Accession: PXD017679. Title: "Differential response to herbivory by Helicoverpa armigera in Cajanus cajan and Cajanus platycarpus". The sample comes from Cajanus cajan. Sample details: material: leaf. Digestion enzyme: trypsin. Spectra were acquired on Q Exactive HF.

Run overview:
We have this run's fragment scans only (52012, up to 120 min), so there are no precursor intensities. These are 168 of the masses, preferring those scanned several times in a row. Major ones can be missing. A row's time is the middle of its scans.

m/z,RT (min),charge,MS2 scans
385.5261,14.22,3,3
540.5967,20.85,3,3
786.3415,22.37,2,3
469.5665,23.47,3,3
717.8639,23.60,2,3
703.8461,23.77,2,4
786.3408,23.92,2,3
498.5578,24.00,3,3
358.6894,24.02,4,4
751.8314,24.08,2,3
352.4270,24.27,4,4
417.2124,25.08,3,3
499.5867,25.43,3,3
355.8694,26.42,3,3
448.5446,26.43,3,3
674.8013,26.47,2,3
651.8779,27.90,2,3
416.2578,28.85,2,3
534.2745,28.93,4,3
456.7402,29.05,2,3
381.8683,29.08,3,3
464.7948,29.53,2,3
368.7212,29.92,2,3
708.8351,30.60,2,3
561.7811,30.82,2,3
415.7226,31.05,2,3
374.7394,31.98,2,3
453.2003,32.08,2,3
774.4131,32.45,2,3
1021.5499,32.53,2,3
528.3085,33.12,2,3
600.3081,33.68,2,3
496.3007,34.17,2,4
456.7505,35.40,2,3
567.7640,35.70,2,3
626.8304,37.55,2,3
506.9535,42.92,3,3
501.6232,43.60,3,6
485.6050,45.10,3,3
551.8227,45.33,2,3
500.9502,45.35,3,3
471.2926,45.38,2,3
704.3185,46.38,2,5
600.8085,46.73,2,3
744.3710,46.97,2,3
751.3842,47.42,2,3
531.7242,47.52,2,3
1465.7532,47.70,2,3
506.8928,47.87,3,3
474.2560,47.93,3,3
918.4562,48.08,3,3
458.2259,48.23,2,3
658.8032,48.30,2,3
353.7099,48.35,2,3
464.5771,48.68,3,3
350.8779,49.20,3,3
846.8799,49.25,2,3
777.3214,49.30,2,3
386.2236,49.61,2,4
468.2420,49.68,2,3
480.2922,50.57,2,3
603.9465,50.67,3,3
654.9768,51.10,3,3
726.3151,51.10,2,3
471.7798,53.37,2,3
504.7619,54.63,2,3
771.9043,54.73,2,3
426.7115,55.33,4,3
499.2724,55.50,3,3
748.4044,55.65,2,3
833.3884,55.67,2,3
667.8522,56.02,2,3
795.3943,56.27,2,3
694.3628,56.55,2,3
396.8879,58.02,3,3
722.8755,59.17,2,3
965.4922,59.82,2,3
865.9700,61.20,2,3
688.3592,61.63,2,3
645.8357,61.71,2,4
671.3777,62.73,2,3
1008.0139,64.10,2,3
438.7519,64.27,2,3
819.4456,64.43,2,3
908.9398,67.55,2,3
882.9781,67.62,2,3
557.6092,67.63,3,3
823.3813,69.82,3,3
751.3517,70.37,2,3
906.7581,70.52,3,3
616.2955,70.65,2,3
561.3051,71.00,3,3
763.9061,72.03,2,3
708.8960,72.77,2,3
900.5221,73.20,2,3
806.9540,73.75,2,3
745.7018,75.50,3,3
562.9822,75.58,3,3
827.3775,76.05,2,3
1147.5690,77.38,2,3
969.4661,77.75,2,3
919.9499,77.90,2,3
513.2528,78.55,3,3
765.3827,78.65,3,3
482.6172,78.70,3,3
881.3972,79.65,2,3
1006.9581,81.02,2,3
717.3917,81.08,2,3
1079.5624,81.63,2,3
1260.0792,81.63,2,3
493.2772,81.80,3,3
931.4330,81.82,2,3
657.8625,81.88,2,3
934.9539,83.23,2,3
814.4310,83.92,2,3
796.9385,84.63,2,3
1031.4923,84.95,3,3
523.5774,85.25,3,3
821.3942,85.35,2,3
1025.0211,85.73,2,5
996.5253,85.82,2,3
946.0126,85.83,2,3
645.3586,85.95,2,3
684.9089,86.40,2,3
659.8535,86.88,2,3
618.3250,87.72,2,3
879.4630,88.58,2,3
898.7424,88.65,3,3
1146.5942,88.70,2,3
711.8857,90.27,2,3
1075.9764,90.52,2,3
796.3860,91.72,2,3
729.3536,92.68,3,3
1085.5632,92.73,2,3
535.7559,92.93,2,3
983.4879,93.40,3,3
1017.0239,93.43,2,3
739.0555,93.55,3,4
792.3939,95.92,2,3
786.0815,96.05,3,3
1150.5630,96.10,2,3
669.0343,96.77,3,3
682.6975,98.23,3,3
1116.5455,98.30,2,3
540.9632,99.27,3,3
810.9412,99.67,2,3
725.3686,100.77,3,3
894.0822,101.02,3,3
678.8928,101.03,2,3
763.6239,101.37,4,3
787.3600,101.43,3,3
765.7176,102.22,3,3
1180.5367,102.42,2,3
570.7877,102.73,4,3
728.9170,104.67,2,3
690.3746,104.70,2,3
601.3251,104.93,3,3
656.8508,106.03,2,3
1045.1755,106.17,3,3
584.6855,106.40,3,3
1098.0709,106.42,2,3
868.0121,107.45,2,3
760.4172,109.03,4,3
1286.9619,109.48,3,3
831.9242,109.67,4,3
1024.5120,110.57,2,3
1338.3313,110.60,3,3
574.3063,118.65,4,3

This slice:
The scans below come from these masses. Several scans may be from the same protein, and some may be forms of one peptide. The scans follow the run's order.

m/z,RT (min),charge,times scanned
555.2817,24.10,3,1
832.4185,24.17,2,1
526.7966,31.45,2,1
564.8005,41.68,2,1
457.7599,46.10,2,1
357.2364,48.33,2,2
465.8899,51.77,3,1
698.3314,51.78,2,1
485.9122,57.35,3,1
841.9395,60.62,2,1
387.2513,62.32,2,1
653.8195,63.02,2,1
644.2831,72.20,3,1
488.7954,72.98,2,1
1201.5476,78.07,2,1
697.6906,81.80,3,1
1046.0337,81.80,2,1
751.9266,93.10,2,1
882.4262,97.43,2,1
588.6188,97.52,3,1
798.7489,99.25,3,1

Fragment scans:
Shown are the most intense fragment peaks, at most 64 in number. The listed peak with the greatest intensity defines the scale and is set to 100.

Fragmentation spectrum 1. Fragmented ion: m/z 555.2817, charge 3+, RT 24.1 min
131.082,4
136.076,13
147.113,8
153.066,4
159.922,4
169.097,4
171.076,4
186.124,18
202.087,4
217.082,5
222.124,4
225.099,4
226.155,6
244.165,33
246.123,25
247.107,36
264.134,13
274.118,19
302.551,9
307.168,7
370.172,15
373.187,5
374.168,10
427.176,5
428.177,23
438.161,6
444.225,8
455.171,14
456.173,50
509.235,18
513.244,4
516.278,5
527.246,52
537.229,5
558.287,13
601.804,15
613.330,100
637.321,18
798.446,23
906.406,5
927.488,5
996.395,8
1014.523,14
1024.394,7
Shortlist:
1. QYVASTSEGKPASNPK [0.99]
Ion assignments: 147.113 y1 | 244.165 y2 | 516.278 y5 | 613.330 y6 | 307.168 y6(2+) | 798.446 y8 | 927.488 y9 | 1014.523 y10 | 558.287 y11(2+) | 601.804 y12(2+) | 637.321 y13(2+) | 226.155 y2-H2O | 274.118 b2-H2O | 373.187 b3-H2O | 374.168 b3-NH3 | 444.225 b4-H2O | 264.134 a2 | 169.097 internal-PA | 186.124 internal-GK | 217.082 internal-SE | 370.172 internal-PASN | 136.076 imm. Y

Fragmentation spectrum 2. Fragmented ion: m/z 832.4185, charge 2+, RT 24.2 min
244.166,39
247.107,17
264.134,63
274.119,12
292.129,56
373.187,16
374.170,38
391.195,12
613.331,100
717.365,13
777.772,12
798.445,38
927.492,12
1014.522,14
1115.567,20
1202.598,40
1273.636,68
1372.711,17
Same neutral mass as scan 1, at another charge and at about the same time. The peaks in common include that scan's y2, y6, y8, y9 and y10.
Shortlist:
1. QYVASTSEGKPASNPK [0.99]
Ion assignments: 244.166 y2 | 613.331 y6 | 798.445 y8 | 927.492 y9 | 1014.522 y10 | 1115.567 y11 | 1202.598 y12 | 1273.636 y13 | 1372.711 y14 | 292.129 b2 | 391.195 b3 | 274.119 b2-H2O | 373.187 b3-H2O | 374.170 b3-NH3 | 264.134 a2

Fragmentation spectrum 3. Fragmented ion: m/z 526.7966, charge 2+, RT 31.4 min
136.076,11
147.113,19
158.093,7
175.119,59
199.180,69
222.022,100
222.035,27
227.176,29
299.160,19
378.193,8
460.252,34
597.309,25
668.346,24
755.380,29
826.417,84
Shortlist:
1. LLASAHAVDR [0.99]
Ion assignments: 175.119 y1 | 460.252 y4 | 597.309 y5 | 299.160 y5(2+) | 668.346 y6 | 755.380 y7 | 378.193 y7(2+) | 826.417 y8 | 227.176 b2 | 158.093 y1-NH3 | 199.180 a2

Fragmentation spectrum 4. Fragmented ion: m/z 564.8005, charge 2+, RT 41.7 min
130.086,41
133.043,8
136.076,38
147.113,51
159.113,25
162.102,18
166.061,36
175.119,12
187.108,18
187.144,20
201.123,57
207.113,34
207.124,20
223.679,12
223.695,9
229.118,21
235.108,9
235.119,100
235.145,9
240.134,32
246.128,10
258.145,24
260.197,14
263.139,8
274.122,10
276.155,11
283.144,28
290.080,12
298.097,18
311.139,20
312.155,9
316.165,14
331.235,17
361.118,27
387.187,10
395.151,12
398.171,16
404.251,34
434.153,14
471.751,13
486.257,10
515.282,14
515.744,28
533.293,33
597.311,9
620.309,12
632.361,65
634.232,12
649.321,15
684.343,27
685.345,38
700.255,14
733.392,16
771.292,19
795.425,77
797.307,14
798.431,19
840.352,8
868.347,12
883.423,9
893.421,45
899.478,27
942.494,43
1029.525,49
Shortlist:
1. VSFYVEKEK [0.99]
Ion assignments: 147.113 y1 | 276.155 y2 | 404.251 y3 | 533.293 y4 | 632.361 y5 | 795.425 y6 | 942.494 y7 | 471.751 y7(2+) | 1029.525 y8 | 187.108 b2 | 130.086 y1-NH3 | 258.145 y2-H2O | 515.282 y4-H2O | 316.165 b3-H2O | 159.113 a2 | 387.187 internal-EKE | 398.171 internal-SFY | 486.257 internal-VEKE | 136.076 imm. Y

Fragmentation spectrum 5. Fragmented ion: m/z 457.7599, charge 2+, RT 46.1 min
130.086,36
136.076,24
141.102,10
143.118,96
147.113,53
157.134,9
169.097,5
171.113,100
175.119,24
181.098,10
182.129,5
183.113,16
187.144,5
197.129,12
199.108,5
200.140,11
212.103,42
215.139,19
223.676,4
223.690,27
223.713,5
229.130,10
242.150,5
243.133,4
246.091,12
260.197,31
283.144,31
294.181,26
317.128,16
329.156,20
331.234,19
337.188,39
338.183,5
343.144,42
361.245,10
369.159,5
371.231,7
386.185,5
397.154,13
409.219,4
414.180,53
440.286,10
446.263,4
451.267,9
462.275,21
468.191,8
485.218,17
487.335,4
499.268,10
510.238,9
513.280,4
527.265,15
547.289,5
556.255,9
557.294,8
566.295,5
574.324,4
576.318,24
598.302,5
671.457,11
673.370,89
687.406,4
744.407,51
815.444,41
Shortlist:
1. VAAPNMALK [0.99]
Ion assignments: 147.113 y1 | 260.197 y2 | 331.234 y3 | 462.275 y4 | 576.318 y5 | 673.370 y6 | 337.188 y6(2+) | 744.407 y7 | 815.444 y8 | 171.113 b2 | 242.150 b3 | 130.086 y1-NH3 | 143.118 a2 | 141.102 internal-AP-CO | 169.097 internal-AP | 212.103 internal-PN | 246.091 internal-NM | 317.128 internal-NMA | 343.144 internal-PNM | 414.180 internal-APNM | 527.265 internal-PNMAL

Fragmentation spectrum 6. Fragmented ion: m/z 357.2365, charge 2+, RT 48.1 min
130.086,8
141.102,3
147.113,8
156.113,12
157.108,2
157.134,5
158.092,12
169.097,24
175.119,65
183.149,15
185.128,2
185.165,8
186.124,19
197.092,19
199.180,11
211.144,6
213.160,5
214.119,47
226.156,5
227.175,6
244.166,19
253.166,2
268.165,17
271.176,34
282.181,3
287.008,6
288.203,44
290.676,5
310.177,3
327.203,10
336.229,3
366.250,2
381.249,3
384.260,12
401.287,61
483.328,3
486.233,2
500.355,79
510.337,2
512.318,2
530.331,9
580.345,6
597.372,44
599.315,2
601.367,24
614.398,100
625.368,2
Shortlist: unidentified

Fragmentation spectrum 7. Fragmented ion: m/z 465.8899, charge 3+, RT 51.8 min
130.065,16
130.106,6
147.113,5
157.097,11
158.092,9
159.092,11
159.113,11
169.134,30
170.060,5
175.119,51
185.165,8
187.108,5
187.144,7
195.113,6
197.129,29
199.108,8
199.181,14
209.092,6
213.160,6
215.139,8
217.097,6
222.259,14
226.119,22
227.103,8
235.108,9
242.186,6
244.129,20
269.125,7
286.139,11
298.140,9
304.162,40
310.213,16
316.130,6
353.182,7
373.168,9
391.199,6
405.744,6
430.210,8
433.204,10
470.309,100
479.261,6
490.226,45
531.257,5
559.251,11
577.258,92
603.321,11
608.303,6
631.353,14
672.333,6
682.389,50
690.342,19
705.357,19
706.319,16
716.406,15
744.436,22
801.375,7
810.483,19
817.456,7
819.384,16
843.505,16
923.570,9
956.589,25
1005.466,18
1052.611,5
Shortlist:
1. FDKWELSGEER [0.99]
Ion assignments: 175.119 y1 | 304.162 y2 | 433.204 y3 | 490.226 y4 | 577.258 y5 | 690.342 y6 | 819.384 y7 | 1005.466 y8 | 391.199 b3 | 706.319 b5 | 158.092 y1-NH3 | 559.251 y5-H2O | 672.333 y6-H2O | 801.375 y7-H2O | 235.108 a2 | 430.210 internal-DKW | 159.092 imm. W
Likely interfering peptide: VSGVEIKPDPVVR (3+), giving 187.108 b2 | 244.129 b3 | 470.309 y4 | 682.389 y6 | 810.483 y7 | 923.570 y8 | 1052.611 y9

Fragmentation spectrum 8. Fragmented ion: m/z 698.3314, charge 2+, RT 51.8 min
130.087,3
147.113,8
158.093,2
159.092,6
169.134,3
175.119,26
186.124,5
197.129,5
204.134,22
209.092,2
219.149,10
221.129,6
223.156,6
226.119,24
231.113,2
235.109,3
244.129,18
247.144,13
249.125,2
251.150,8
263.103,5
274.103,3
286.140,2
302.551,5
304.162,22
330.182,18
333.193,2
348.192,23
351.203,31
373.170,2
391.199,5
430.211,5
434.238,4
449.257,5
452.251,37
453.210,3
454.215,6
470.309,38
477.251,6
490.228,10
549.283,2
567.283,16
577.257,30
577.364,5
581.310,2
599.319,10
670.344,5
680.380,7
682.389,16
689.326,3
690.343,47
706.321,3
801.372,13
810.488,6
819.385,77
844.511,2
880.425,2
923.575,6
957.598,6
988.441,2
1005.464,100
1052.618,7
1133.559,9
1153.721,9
Same neutral mass as scan 7, at another charge and at about the same time. Shared peaks include that scan's b5, y1, y2, y4, y5, y6, y7 and y8.
Shortlist:
1. FDKWELSGEER [0.99]
Ion assignments: 175.119 y1 | 304.162 y2 | 490.228 y4 | 577.257 y5 | 690.343 y6 | 819.385 y7 | 1005.464 y8 | 1133.559 y9 | 567.283 y9(2+) | 263.103 b2 | 391.199 b3 | 706.321 b5 | 158.093 y1-NH3 | 801.372 y7-H2O | 988.441 y8-NH3 | 235.109 a2 | 689.326 precursor-H2O(2+) | 274.103 internal-SGE | 430.211 internal-DKW | 159.092 imm. W
Likely interfering peptide: VSGVEIKPDPVVR (2+), giving 244.129 b3 | 470.309 y4 | 682.389 y6 | 810.488 y7 | 923.575 y8 | 1052.618 y9

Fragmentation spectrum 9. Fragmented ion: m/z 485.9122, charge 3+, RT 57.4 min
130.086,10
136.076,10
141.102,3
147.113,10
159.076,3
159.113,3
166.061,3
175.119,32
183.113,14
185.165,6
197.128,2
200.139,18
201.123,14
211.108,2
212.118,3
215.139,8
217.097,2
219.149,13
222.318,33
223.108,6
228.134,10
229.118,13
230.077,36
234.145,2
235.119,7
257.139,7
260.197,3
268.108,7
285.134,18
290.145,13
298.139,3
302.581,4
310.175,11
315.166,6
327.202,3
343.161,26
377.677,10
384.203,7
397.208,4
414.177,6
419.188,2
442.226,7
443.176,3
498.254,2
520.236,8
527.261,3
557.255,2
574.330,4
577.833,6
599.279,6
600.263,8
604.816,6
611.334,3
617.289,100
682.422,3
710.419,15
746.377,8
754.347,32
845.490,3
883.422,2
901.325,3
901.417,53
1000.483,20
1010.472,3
Shortlist:
1. IDNLVFHPTEDR [0.99]
Ion assignments: 175.119 y1 | 290.145 y2 | 419.188 y3 | 520.236 y4 | 617.289 y5 | 754.347 y6 | 377.677 y6(2+) | 901.417 y7 | 1000.483 y8 | 229.118 b2 | 343.161 b3 | 599.279 y5-H2O | 600.263 y5-NH3 | 211.108 b2-H2O | 201.123 a2 | 315.166 a3 | 200.139 internal-NL-CO | 228.134 internal-NL | 230.077 internal-DN | 235.119 internal-HP | 257.139 internal-FH-CO | 285.134 internal-FH | 327.202 internal-NLV | 384.203 internal-VFH | 442.226 internal-DNLV | 443.176 internal-PTED

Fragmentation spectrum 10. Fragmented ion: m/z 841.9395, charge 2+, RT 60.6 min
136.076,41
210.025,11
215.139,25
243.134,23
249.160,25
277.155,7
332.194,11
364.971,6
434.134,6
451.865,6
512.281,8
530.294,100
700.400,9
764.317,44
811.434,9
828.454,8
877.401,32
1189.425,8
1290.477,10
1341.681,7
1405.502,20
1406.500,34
Shortlist:
1. ELVNGNDIQGLPTQGK [0.90]
Ion assignments: 332.194 y3 | 530.294 y5 | 700.400 y7 | 828.454 y8 | 1341.681 y13 | 243.134 b2 | 512.281 y5-H2O | 811.434 y8-NH3 | 215.139 a2

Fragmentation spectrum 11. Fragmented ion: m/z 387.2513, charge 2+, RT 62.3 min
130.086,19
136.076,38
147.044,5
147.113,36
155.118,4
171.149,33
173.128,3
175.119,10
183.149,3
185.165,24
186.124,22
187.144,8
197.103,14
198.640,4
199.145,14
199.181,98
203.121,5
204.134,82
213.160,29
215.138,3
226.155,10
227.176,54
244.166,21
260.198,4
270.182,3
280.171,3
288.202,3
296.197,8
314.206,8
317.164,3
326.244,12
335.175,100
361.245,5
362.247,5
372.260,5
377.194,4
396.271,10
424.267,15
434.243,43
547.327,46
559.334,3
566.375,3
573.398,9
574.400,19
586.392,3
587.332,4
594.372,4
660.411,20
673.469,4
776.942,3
Shortlist:
1. ILIVMGK [0.99]
Ion assignments: 147.113 y1 | 204.134 y2 | 335.175 y3 | 434.243 y4 | 547.327 y5 | 660.411 y6 | 227.176 b2 | 130.086 y1-NH3 | 186.124 y2-H2O | 317.164 y3-H2O | 199.181 a2 | 185.165 internal-IV-CO | 213.160 internal-IV | 326.244 internal-LIV

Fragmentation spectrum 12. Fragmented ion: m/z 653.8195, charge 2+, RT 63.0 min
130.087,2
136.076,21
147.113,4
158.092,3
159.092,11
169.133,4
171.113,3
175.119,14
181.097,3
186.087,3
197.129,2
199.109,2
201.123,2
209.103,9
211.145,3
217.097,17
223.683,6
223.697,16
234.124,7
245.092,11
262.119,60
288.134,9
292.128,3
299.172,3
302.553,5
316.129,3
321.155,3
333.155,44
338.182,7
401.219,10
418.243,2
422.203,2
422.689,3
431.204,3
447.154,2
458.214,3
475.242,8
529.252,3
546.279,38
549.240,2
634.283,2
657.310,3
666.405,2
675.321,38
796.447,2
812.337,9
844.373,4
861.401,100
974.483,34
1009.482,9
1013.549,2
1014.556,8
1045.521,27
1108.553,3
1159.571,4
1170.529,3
Shortlist:
1. FNALWEAHYR [0.99]
Ion assignments: 175.119 y1 | 338.182 y2 | 475.242 y3 | 546.279 y4 | 675.321 y5 | 861.401 y6 | 431.204 y6(2+) | 974.483 y7 | 1045.521 y8 | 1159.571 y9 | 262.119 b2 | 333.155 b3 | 158.092 y1-NH3 | 321.155 y2-NH3 | 458.214 y3-NH3 | 529.252 y4-NH3 | 657.310 y5-H2O | 844.373 y6-NH3 | 422.689 y6-NH3(2+) | 245.092 b2-NH3 | 316.129 b3-NH3 | 234.124 a2 | 186.087 internal-NA | 209.103 internal-AH | 299.172 internal-NAL | 136.076 imm. Y | 159.092 imm. W

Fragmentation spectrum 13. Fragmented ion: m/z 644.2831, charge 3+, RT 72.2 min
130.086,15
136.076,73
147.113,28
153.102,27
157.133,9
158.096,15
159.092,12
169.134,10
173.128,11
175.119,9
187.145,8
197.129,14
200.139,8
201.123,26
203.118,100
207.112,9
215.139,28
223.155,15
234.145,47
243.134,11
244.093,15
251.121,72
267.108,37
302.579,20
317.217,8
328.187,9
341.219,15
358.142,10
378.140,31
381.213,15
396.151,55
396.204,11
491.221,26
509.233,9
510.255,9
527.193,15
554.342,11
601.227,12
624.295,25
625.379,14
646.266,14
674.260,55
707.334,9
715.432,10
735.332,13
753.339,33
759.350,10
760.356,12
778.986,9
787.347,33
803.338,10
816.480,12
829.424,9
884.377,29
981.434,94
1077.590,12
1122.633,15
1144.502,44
Shortlist:
1. FMEEHIYPMENEFSK [0.99]
Ion assignments: 147.113 y1 | 234.145 y2 | 381.213 y3 | 510.255 y4 | 624.295 y5 | 753.339 y6 | 884.377 y7 | 981.434 y8 | 491.221 y8(2+) | 1144.502 y9 | 674.260 b5 | 787.347 b6 | 130.086 y1-NH3 | 735.332 y6-H2O | 251.121 a2 | 646.266 a5 | 759.350 a6 | 244.093 internal-EN | 267.108 internal-EH | 358.142 internal-PME | 378.140 internal-EEH-H2O | 396.151 internal-EEH | 509.233 internal-EEHI | 527.193 internal-MEEH | 601.227 internal-PMENE | 136.076 imm. Y

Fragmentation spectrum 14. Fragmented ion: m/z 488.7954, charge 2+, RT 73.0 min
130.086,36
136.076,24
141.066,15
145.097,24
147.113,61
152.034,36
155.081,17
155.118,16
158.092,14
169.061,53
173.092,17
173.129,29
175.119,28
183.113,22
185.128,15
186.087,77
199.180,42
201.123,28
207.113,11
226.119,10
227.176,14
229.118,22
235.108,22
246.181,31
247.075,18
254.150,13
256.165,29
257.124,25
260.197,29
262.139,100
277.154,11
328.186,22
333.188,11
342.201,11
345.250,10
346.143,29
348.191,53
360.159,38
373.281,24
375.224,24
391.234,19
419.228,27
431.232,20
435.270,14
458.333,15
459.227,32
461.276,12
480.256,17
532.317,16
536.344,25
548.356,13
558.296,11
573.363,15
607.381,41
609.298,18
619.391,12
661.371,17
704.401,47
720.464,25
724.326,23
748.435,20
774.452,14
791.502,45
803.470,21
Shortlist:
1. GQALAYLLK [0.99]
Ion assignments: 147.113 y1 | 260.197 y2 | 373.281 y3 | 536.344 y4 | 607.381 y5 | 720.464 y6 | 791.502 y7 | 186.087 b2 | 257.124 b3 | 130.086 y1-NH3 | 169.061 b2-NH3 | 158.092 a2 | 256.165 internal-ALA | 348.191 internal-LAY | 419.228 internal-ALAY | 461.276 internal-LAYL | 136.076 imm. Y

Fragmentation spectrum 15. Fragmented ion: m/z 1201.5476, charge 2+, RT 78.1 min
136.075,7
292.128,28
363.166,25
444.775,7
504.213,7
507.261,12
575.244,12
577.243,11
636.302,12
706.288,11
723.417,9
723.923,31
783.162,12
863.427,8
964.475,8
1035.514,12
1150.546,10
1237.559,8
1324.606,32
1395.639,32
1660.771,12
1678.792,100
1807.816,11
Shortlist:
1. SGFAMTEPSVASSDATNIEC(cam)SIK [0.99]
Ion assignments: 507.261 y4 | 636.302 y5 | 863.427 y7 | 964.475 y8 | 1035.514 y9 | 1150.546 y10 | 1237.559 y11 | 1324.606 y12 | 1395.639 y13 | 1678.792 y16 | 292.128 b3 | 363.166 b4 | 1660.771 y16-H2O | 577.243 b6-H2O | 706.288 b7-H2O

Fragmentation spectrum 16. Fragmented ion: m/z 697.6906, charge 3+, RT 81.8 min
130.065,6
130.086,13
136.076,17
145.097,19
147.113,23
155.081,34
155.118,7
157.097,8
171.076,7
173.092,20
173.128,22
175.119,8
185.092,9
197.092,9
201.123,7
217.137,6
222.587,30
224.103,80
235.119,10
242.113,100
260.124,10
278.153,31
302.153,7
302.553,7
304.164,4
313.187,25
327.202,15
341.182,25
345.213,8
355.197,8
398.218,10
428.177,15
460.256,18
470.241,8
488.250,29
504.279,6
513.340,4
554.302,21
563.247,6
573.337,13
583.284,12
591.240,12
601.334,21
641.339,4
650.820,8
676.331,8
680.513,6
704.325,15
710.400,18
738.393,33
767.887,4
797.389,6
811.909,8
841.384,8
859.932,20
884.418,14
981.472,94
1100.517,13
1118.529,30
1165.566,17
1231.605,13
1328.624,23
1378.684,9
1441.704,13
Shortlist:
1. ATSLPSGVFIHPSGADYIMK [0.99]
Ion assignments: 147.113 y1 | 278.153 y2 | 554.302 y4 | 797.389 y7 | 884.418 y8 | 981.472 y9 | 1118.529 y10 | 1231.605 y11 | 1378.684 y12 | 767.887 y14(2+) | 859.932 y16(2+) | 173.092 b2 | 260.124 b3 | 130.086 y1-NH3 | 1100.517 y10-H2O | 155.081 b2-H2O | 242.113 b3-H2O | 355.197 b4-H2O | 145.097 a2 | 157.097 internal-GV | 173.128 internal-SL-CO | 185.092 internal-PS | 201.123 internal-SL | 235.119 internal-HP | 304.164 internal-GVF | 341.182 internal-PSGV | 398.218 internal-FIH | 428.177 internal-PSGAD | 488.250 internal-PSGVF | 591.240 internal-PSGADY | 601.334 internal-PSGVFI | 136.076 imm. Y

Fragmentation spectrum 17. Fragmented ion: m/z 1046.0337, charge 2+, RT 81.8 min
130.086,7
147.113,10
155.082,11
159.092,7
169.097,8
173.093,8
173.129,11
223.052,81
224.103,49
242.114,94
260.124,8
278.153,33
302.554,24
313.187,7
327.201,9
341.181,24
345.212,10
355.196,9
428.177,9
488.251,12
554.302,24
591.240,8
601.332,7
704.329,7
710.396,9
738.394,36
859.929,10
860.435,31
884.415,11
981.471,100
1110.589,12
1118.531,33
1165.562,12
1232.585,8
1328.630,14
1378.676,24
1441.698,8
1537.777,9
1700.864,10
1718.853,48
Same neutral mass as scan 16, at another charge and at about the same time. The peaks in common include scan 16's y1, y2, y4, y8, y9, y10, y12 and y16(2+).
Shortlist:
1. ATSLPSGVFIHPSGADYIMK [0.99]
Ion assignments: 147.113 y1 | 278.153 y2 | 554.302 y4 | 884.415 y8 | 981.471 y9 | 1118.531 y10 | 1378.676 y12 | 1718.853 y16 | 859.929 y16(2+) | 173.093 b2 | 260.124 b3 | 1110.589 b11 | 1537.777 b16 | 130.086 y1-NH3 | 1700.864 y16-H2O | 155.082 b2-H2O | 242.114 b3-H2O | 355.196 b4-H2O | 341.181 internal-PSGV | 428.177 internal-PSGAD | 488.251 internal-PSGVF | 591.240 internal-PSGADY | 601.332 internal-PSGVFI

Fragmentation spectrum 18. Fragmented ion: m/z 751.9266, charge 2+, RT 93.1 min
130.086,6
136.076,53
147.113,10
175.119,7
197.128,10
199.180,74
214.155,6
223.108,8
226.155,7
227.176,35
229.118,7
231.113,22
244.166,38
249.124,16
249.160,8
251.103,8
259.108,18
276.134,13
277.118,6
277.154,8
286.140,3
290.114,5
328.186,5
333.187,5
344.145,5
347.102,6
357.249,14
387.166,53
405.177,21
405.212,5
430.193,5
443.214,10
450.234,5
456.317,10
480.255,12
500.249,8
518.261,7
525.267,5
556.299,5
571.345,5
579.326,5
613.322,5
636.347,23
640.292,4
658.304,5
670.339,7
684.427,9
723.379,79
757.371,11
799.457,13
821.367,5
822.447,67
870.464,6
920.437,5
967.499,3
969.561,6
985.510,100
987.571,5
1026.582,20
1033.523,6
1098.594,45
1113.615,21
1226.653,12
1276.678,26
Shortlist:
1. IIYSGGIDLDVLPK [0.99]
Ion assignments: 147.113 y1 | 244.166 y2 | 357.249 y3 | 456.317 y4 | 571.345 y5 | 684.427 y6 | 799.457 y7 | 969.561 y9 | 1026.582 y10 | 1113.615 y11 | 1276.678 y12 | 227.176 b2 | 130.086 y1-NH3 | 226.155 y2-H2O | 199.180 a2 | 286.140 internal-GID | 328.186 internal-LDV | 344.145 internal-DLD | 443.214 internal-DLDV | 136.076 imm. Y
Likely interfering peptide: EFQLYVSGVFTGR (2+), giving 175.119 y1 | 277.118 b2 | 333.187 y3 | 405.177 b3 | 480.255 y4 | 518.261 b4 | 579.326 y5 | 636.347 y6 | 723.379 y7 | 822.447 y8 | 985.510 y9 | 1098.594 y10 | 1226.653 y11

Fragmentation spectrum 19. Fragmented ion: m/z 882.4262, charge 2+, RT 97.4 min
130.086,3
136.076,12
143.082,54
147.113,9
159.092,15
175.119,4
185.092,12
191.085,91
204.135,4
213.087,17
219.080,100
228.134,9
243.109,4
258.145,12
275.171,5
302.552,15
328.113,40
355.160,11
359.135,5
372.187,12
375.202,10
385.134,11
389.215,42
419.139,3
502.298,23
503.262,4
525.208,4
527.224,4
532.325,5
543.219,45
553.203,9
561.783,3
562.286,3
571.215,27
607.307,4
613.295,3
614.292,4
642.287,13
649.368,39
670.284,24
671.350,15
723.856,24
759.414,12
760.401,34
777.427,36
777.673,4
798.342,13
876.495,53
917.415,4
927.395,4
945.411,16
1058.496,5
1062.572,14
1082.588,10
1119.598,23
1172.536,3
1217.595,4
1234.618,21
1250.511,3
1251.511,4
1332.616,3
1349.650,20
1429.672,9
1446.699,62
Shortlist:
1. SMVPDDGWVQFLNQK [0.99]
Ion assignments: 147.113 y1 | 275.171 y2 | 389.215 y3 | 502.298 y4 | 649.368 y5 | 777.427 y6 | 876.495 y7 | 1062.572 y8 | 1119.598 y9 | 1234.618 y10 | 1349.650 y11 | 1446.699 y12 | 723.856 y12(2+) | 219.080 b2 | 130.086 y1-NH3 | 258.145 y2-NH3 | 372.187 y3-NH3 | 760.401 y6-NH3 | 1217.595 y10-NH3 | 1332.616 y11-NH3 | 1429.672 y12-NH3 | 191.085 a2 | 185.092 internal-PD-CO | 213.087 internal-PD | 228.134 internal-VQ | 243.109 internal-NQ | 328.113 internal-PDD | 359.135 internal-DGW | 375.202 internal-VQF | 385.134 internal-PDDG | 503.262 internal-QFLN | 571.215 internal-PDDGW | 670.284 internal-PDDGWV | 159.092 imm. W

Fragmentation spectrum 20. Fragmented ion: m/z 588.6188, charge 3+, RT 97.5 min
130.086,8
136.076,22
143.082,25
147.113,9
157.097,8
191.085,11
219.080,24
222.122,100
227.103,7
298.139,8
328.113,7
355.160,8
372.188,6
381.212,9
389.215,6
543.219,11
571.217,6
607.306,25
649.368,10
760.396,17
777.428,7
The same neutral mass as scan 19, in a different charge state and at about the same time. Recurring here: that scan's b2, y1, y3, y5 and y6.
Shortlist:
1. SMVPDDGWVQFLNQK [0.90]
Ion assignments: 147.113 y1 | 389.215 y3 | 649.368 y5 | 777.428 y6 | 219.080 b2 | 130.086 y1-NH3 | 372.188 y3-NH3 | 760.396 y6-NH3 | 191.085 a2 | 328.113 internal-PDD | 571.217 internal-PDDGW

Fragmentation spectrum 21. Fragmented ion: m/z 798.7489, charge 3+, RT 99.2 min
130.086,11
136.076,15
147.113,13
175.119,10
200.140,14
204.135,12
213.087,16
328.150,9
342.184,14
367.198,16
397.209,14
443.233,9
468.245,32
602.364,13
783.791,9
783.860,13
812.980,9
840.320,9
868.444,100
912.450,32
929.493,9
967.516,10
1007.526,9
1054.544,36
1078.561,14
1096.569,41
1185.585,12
Shortlist:
1. EKPMITPDIAIMSVGTEITYGK [0.90]
Ion assignments: 147.113 y1 | 204.135 y2 | 367.198 y3 | 468.245 y4 | 868.444 y8 | 967.516 y9 | 1054.544 y10 | 1185.585 y11 | 912.450 b8 | 1096.569 b10 | 130.086 y1-NH3 | 397.209 y7-H2O(2+) | 1007.526 b9-H2O | 1078.561 b10-H2O | 213.087 internal-PD | 342.184 internal-PMI | 443.233 internal-PMIT | 136.076 imm. Y

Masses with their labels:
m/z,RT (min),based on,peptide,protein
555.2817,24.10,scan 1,QYVASTSEGKPASNPK,Acyl-CoA dehydrogenase family member 10 (A0A151SKA5)
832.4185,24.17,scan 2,QYVASTSEGKPASNPK,Acyl-CoA dehydrogenase family member 10 (A0A151SKA5)
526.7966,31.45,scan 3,LLASAHAVDR,Acyl-CoA dehydrogenase family member 10 (A0A151SKA5)
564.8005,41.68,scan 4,VSFYVEKEK,Sucrose-phosphatase (A0A151S3W0)
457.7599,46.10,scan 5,VAAPNMALK,Acyl-CoA dehydrogenase family member 10 (A0A151SKA5)
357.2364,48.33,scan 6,no label,-
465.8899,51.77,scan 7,FDKWELSGEER,Sucrose-phosphatase (A0A151S3W0)
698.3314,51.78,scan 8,FDKWELSGEER,Sucrose-phosphatase (A0A151S3W0)
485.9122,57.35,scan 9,IDNLVFHPTEDR,Acyl-CoA dehydrogenase family member 10 (A0A151SKA5)
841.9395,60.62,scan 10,ELVNGNDIQGLPTQGK,Acyl-CoA dehydrogenase family member 10 (A0A151SKA5)
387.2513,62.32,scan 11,ILIVMGK,Acyl-CoA dehydrogenase family member 10 (A0A151SKA5)
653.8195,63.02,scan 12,FNALWEAHYR,Sucrose-phosphatase (A0A151S3W0)
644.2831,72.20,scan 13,FMEEHIYPMENEFSK,Acyl-CoA dehydrogenase family member 10 (A0A151SKA5)
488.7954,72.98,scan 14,GQALAYLLK,Sucrose-phosphatase (A0A151S3W0)
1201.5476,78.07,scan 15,SGFAMTEPSVASSDATNIEC(cam)SIK,Acyl-CoA dehydrogenase family member 10 (A0A151SKA5)
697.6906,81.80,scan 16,ATSLPSGVFIHPSGADYIMK,Sucrose-phosphatase (A0A151S3W0)
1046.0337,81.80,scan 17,ATSLPSGVFIHPSGADYIMK,Sucrose-phosphatase (A0A151S3W0)
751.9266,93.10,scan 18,IIYSGGIDLDVLPK,Sucrose-phosphatase (A0A151S3W0)
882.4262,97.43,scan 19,SMVPDDGWVQFLNQK,Sucrose-phosphatase (A0A151S3W0)
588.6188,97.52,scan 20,SMVPDDGWVQFLNQK,Sucrose-phosphatase (A0A151S3W0)
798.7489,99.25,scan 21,EKPMITPDIAIMSVGTEITYGK,Sucrose-phosphatase (A0A151S3W0)

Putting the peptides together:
- Scans 1, 2, 3, 5, 9, 10, 11, 13 and 15: 8 peptides of Acyl-CoA dehydrogenase family member 10 (KK1_001434, A0A151SKA5). These scans cover residues 79-88, 189-204, 235-246, 390-405, 422-436, 558-580, 605-611 and 810-818 of its 872 residues.
- Scans 4, 7, 8, 12, 14, 16, 17, 18, 19, 20 and 21: 8 peptides of Sucrose-phosphatase (KK1_028793, A0A151S3W0). These scans cover residues 34-43, 65-101, 130-138, 159-172, 177-185, 313-332 and 371-381 of its 418 residues.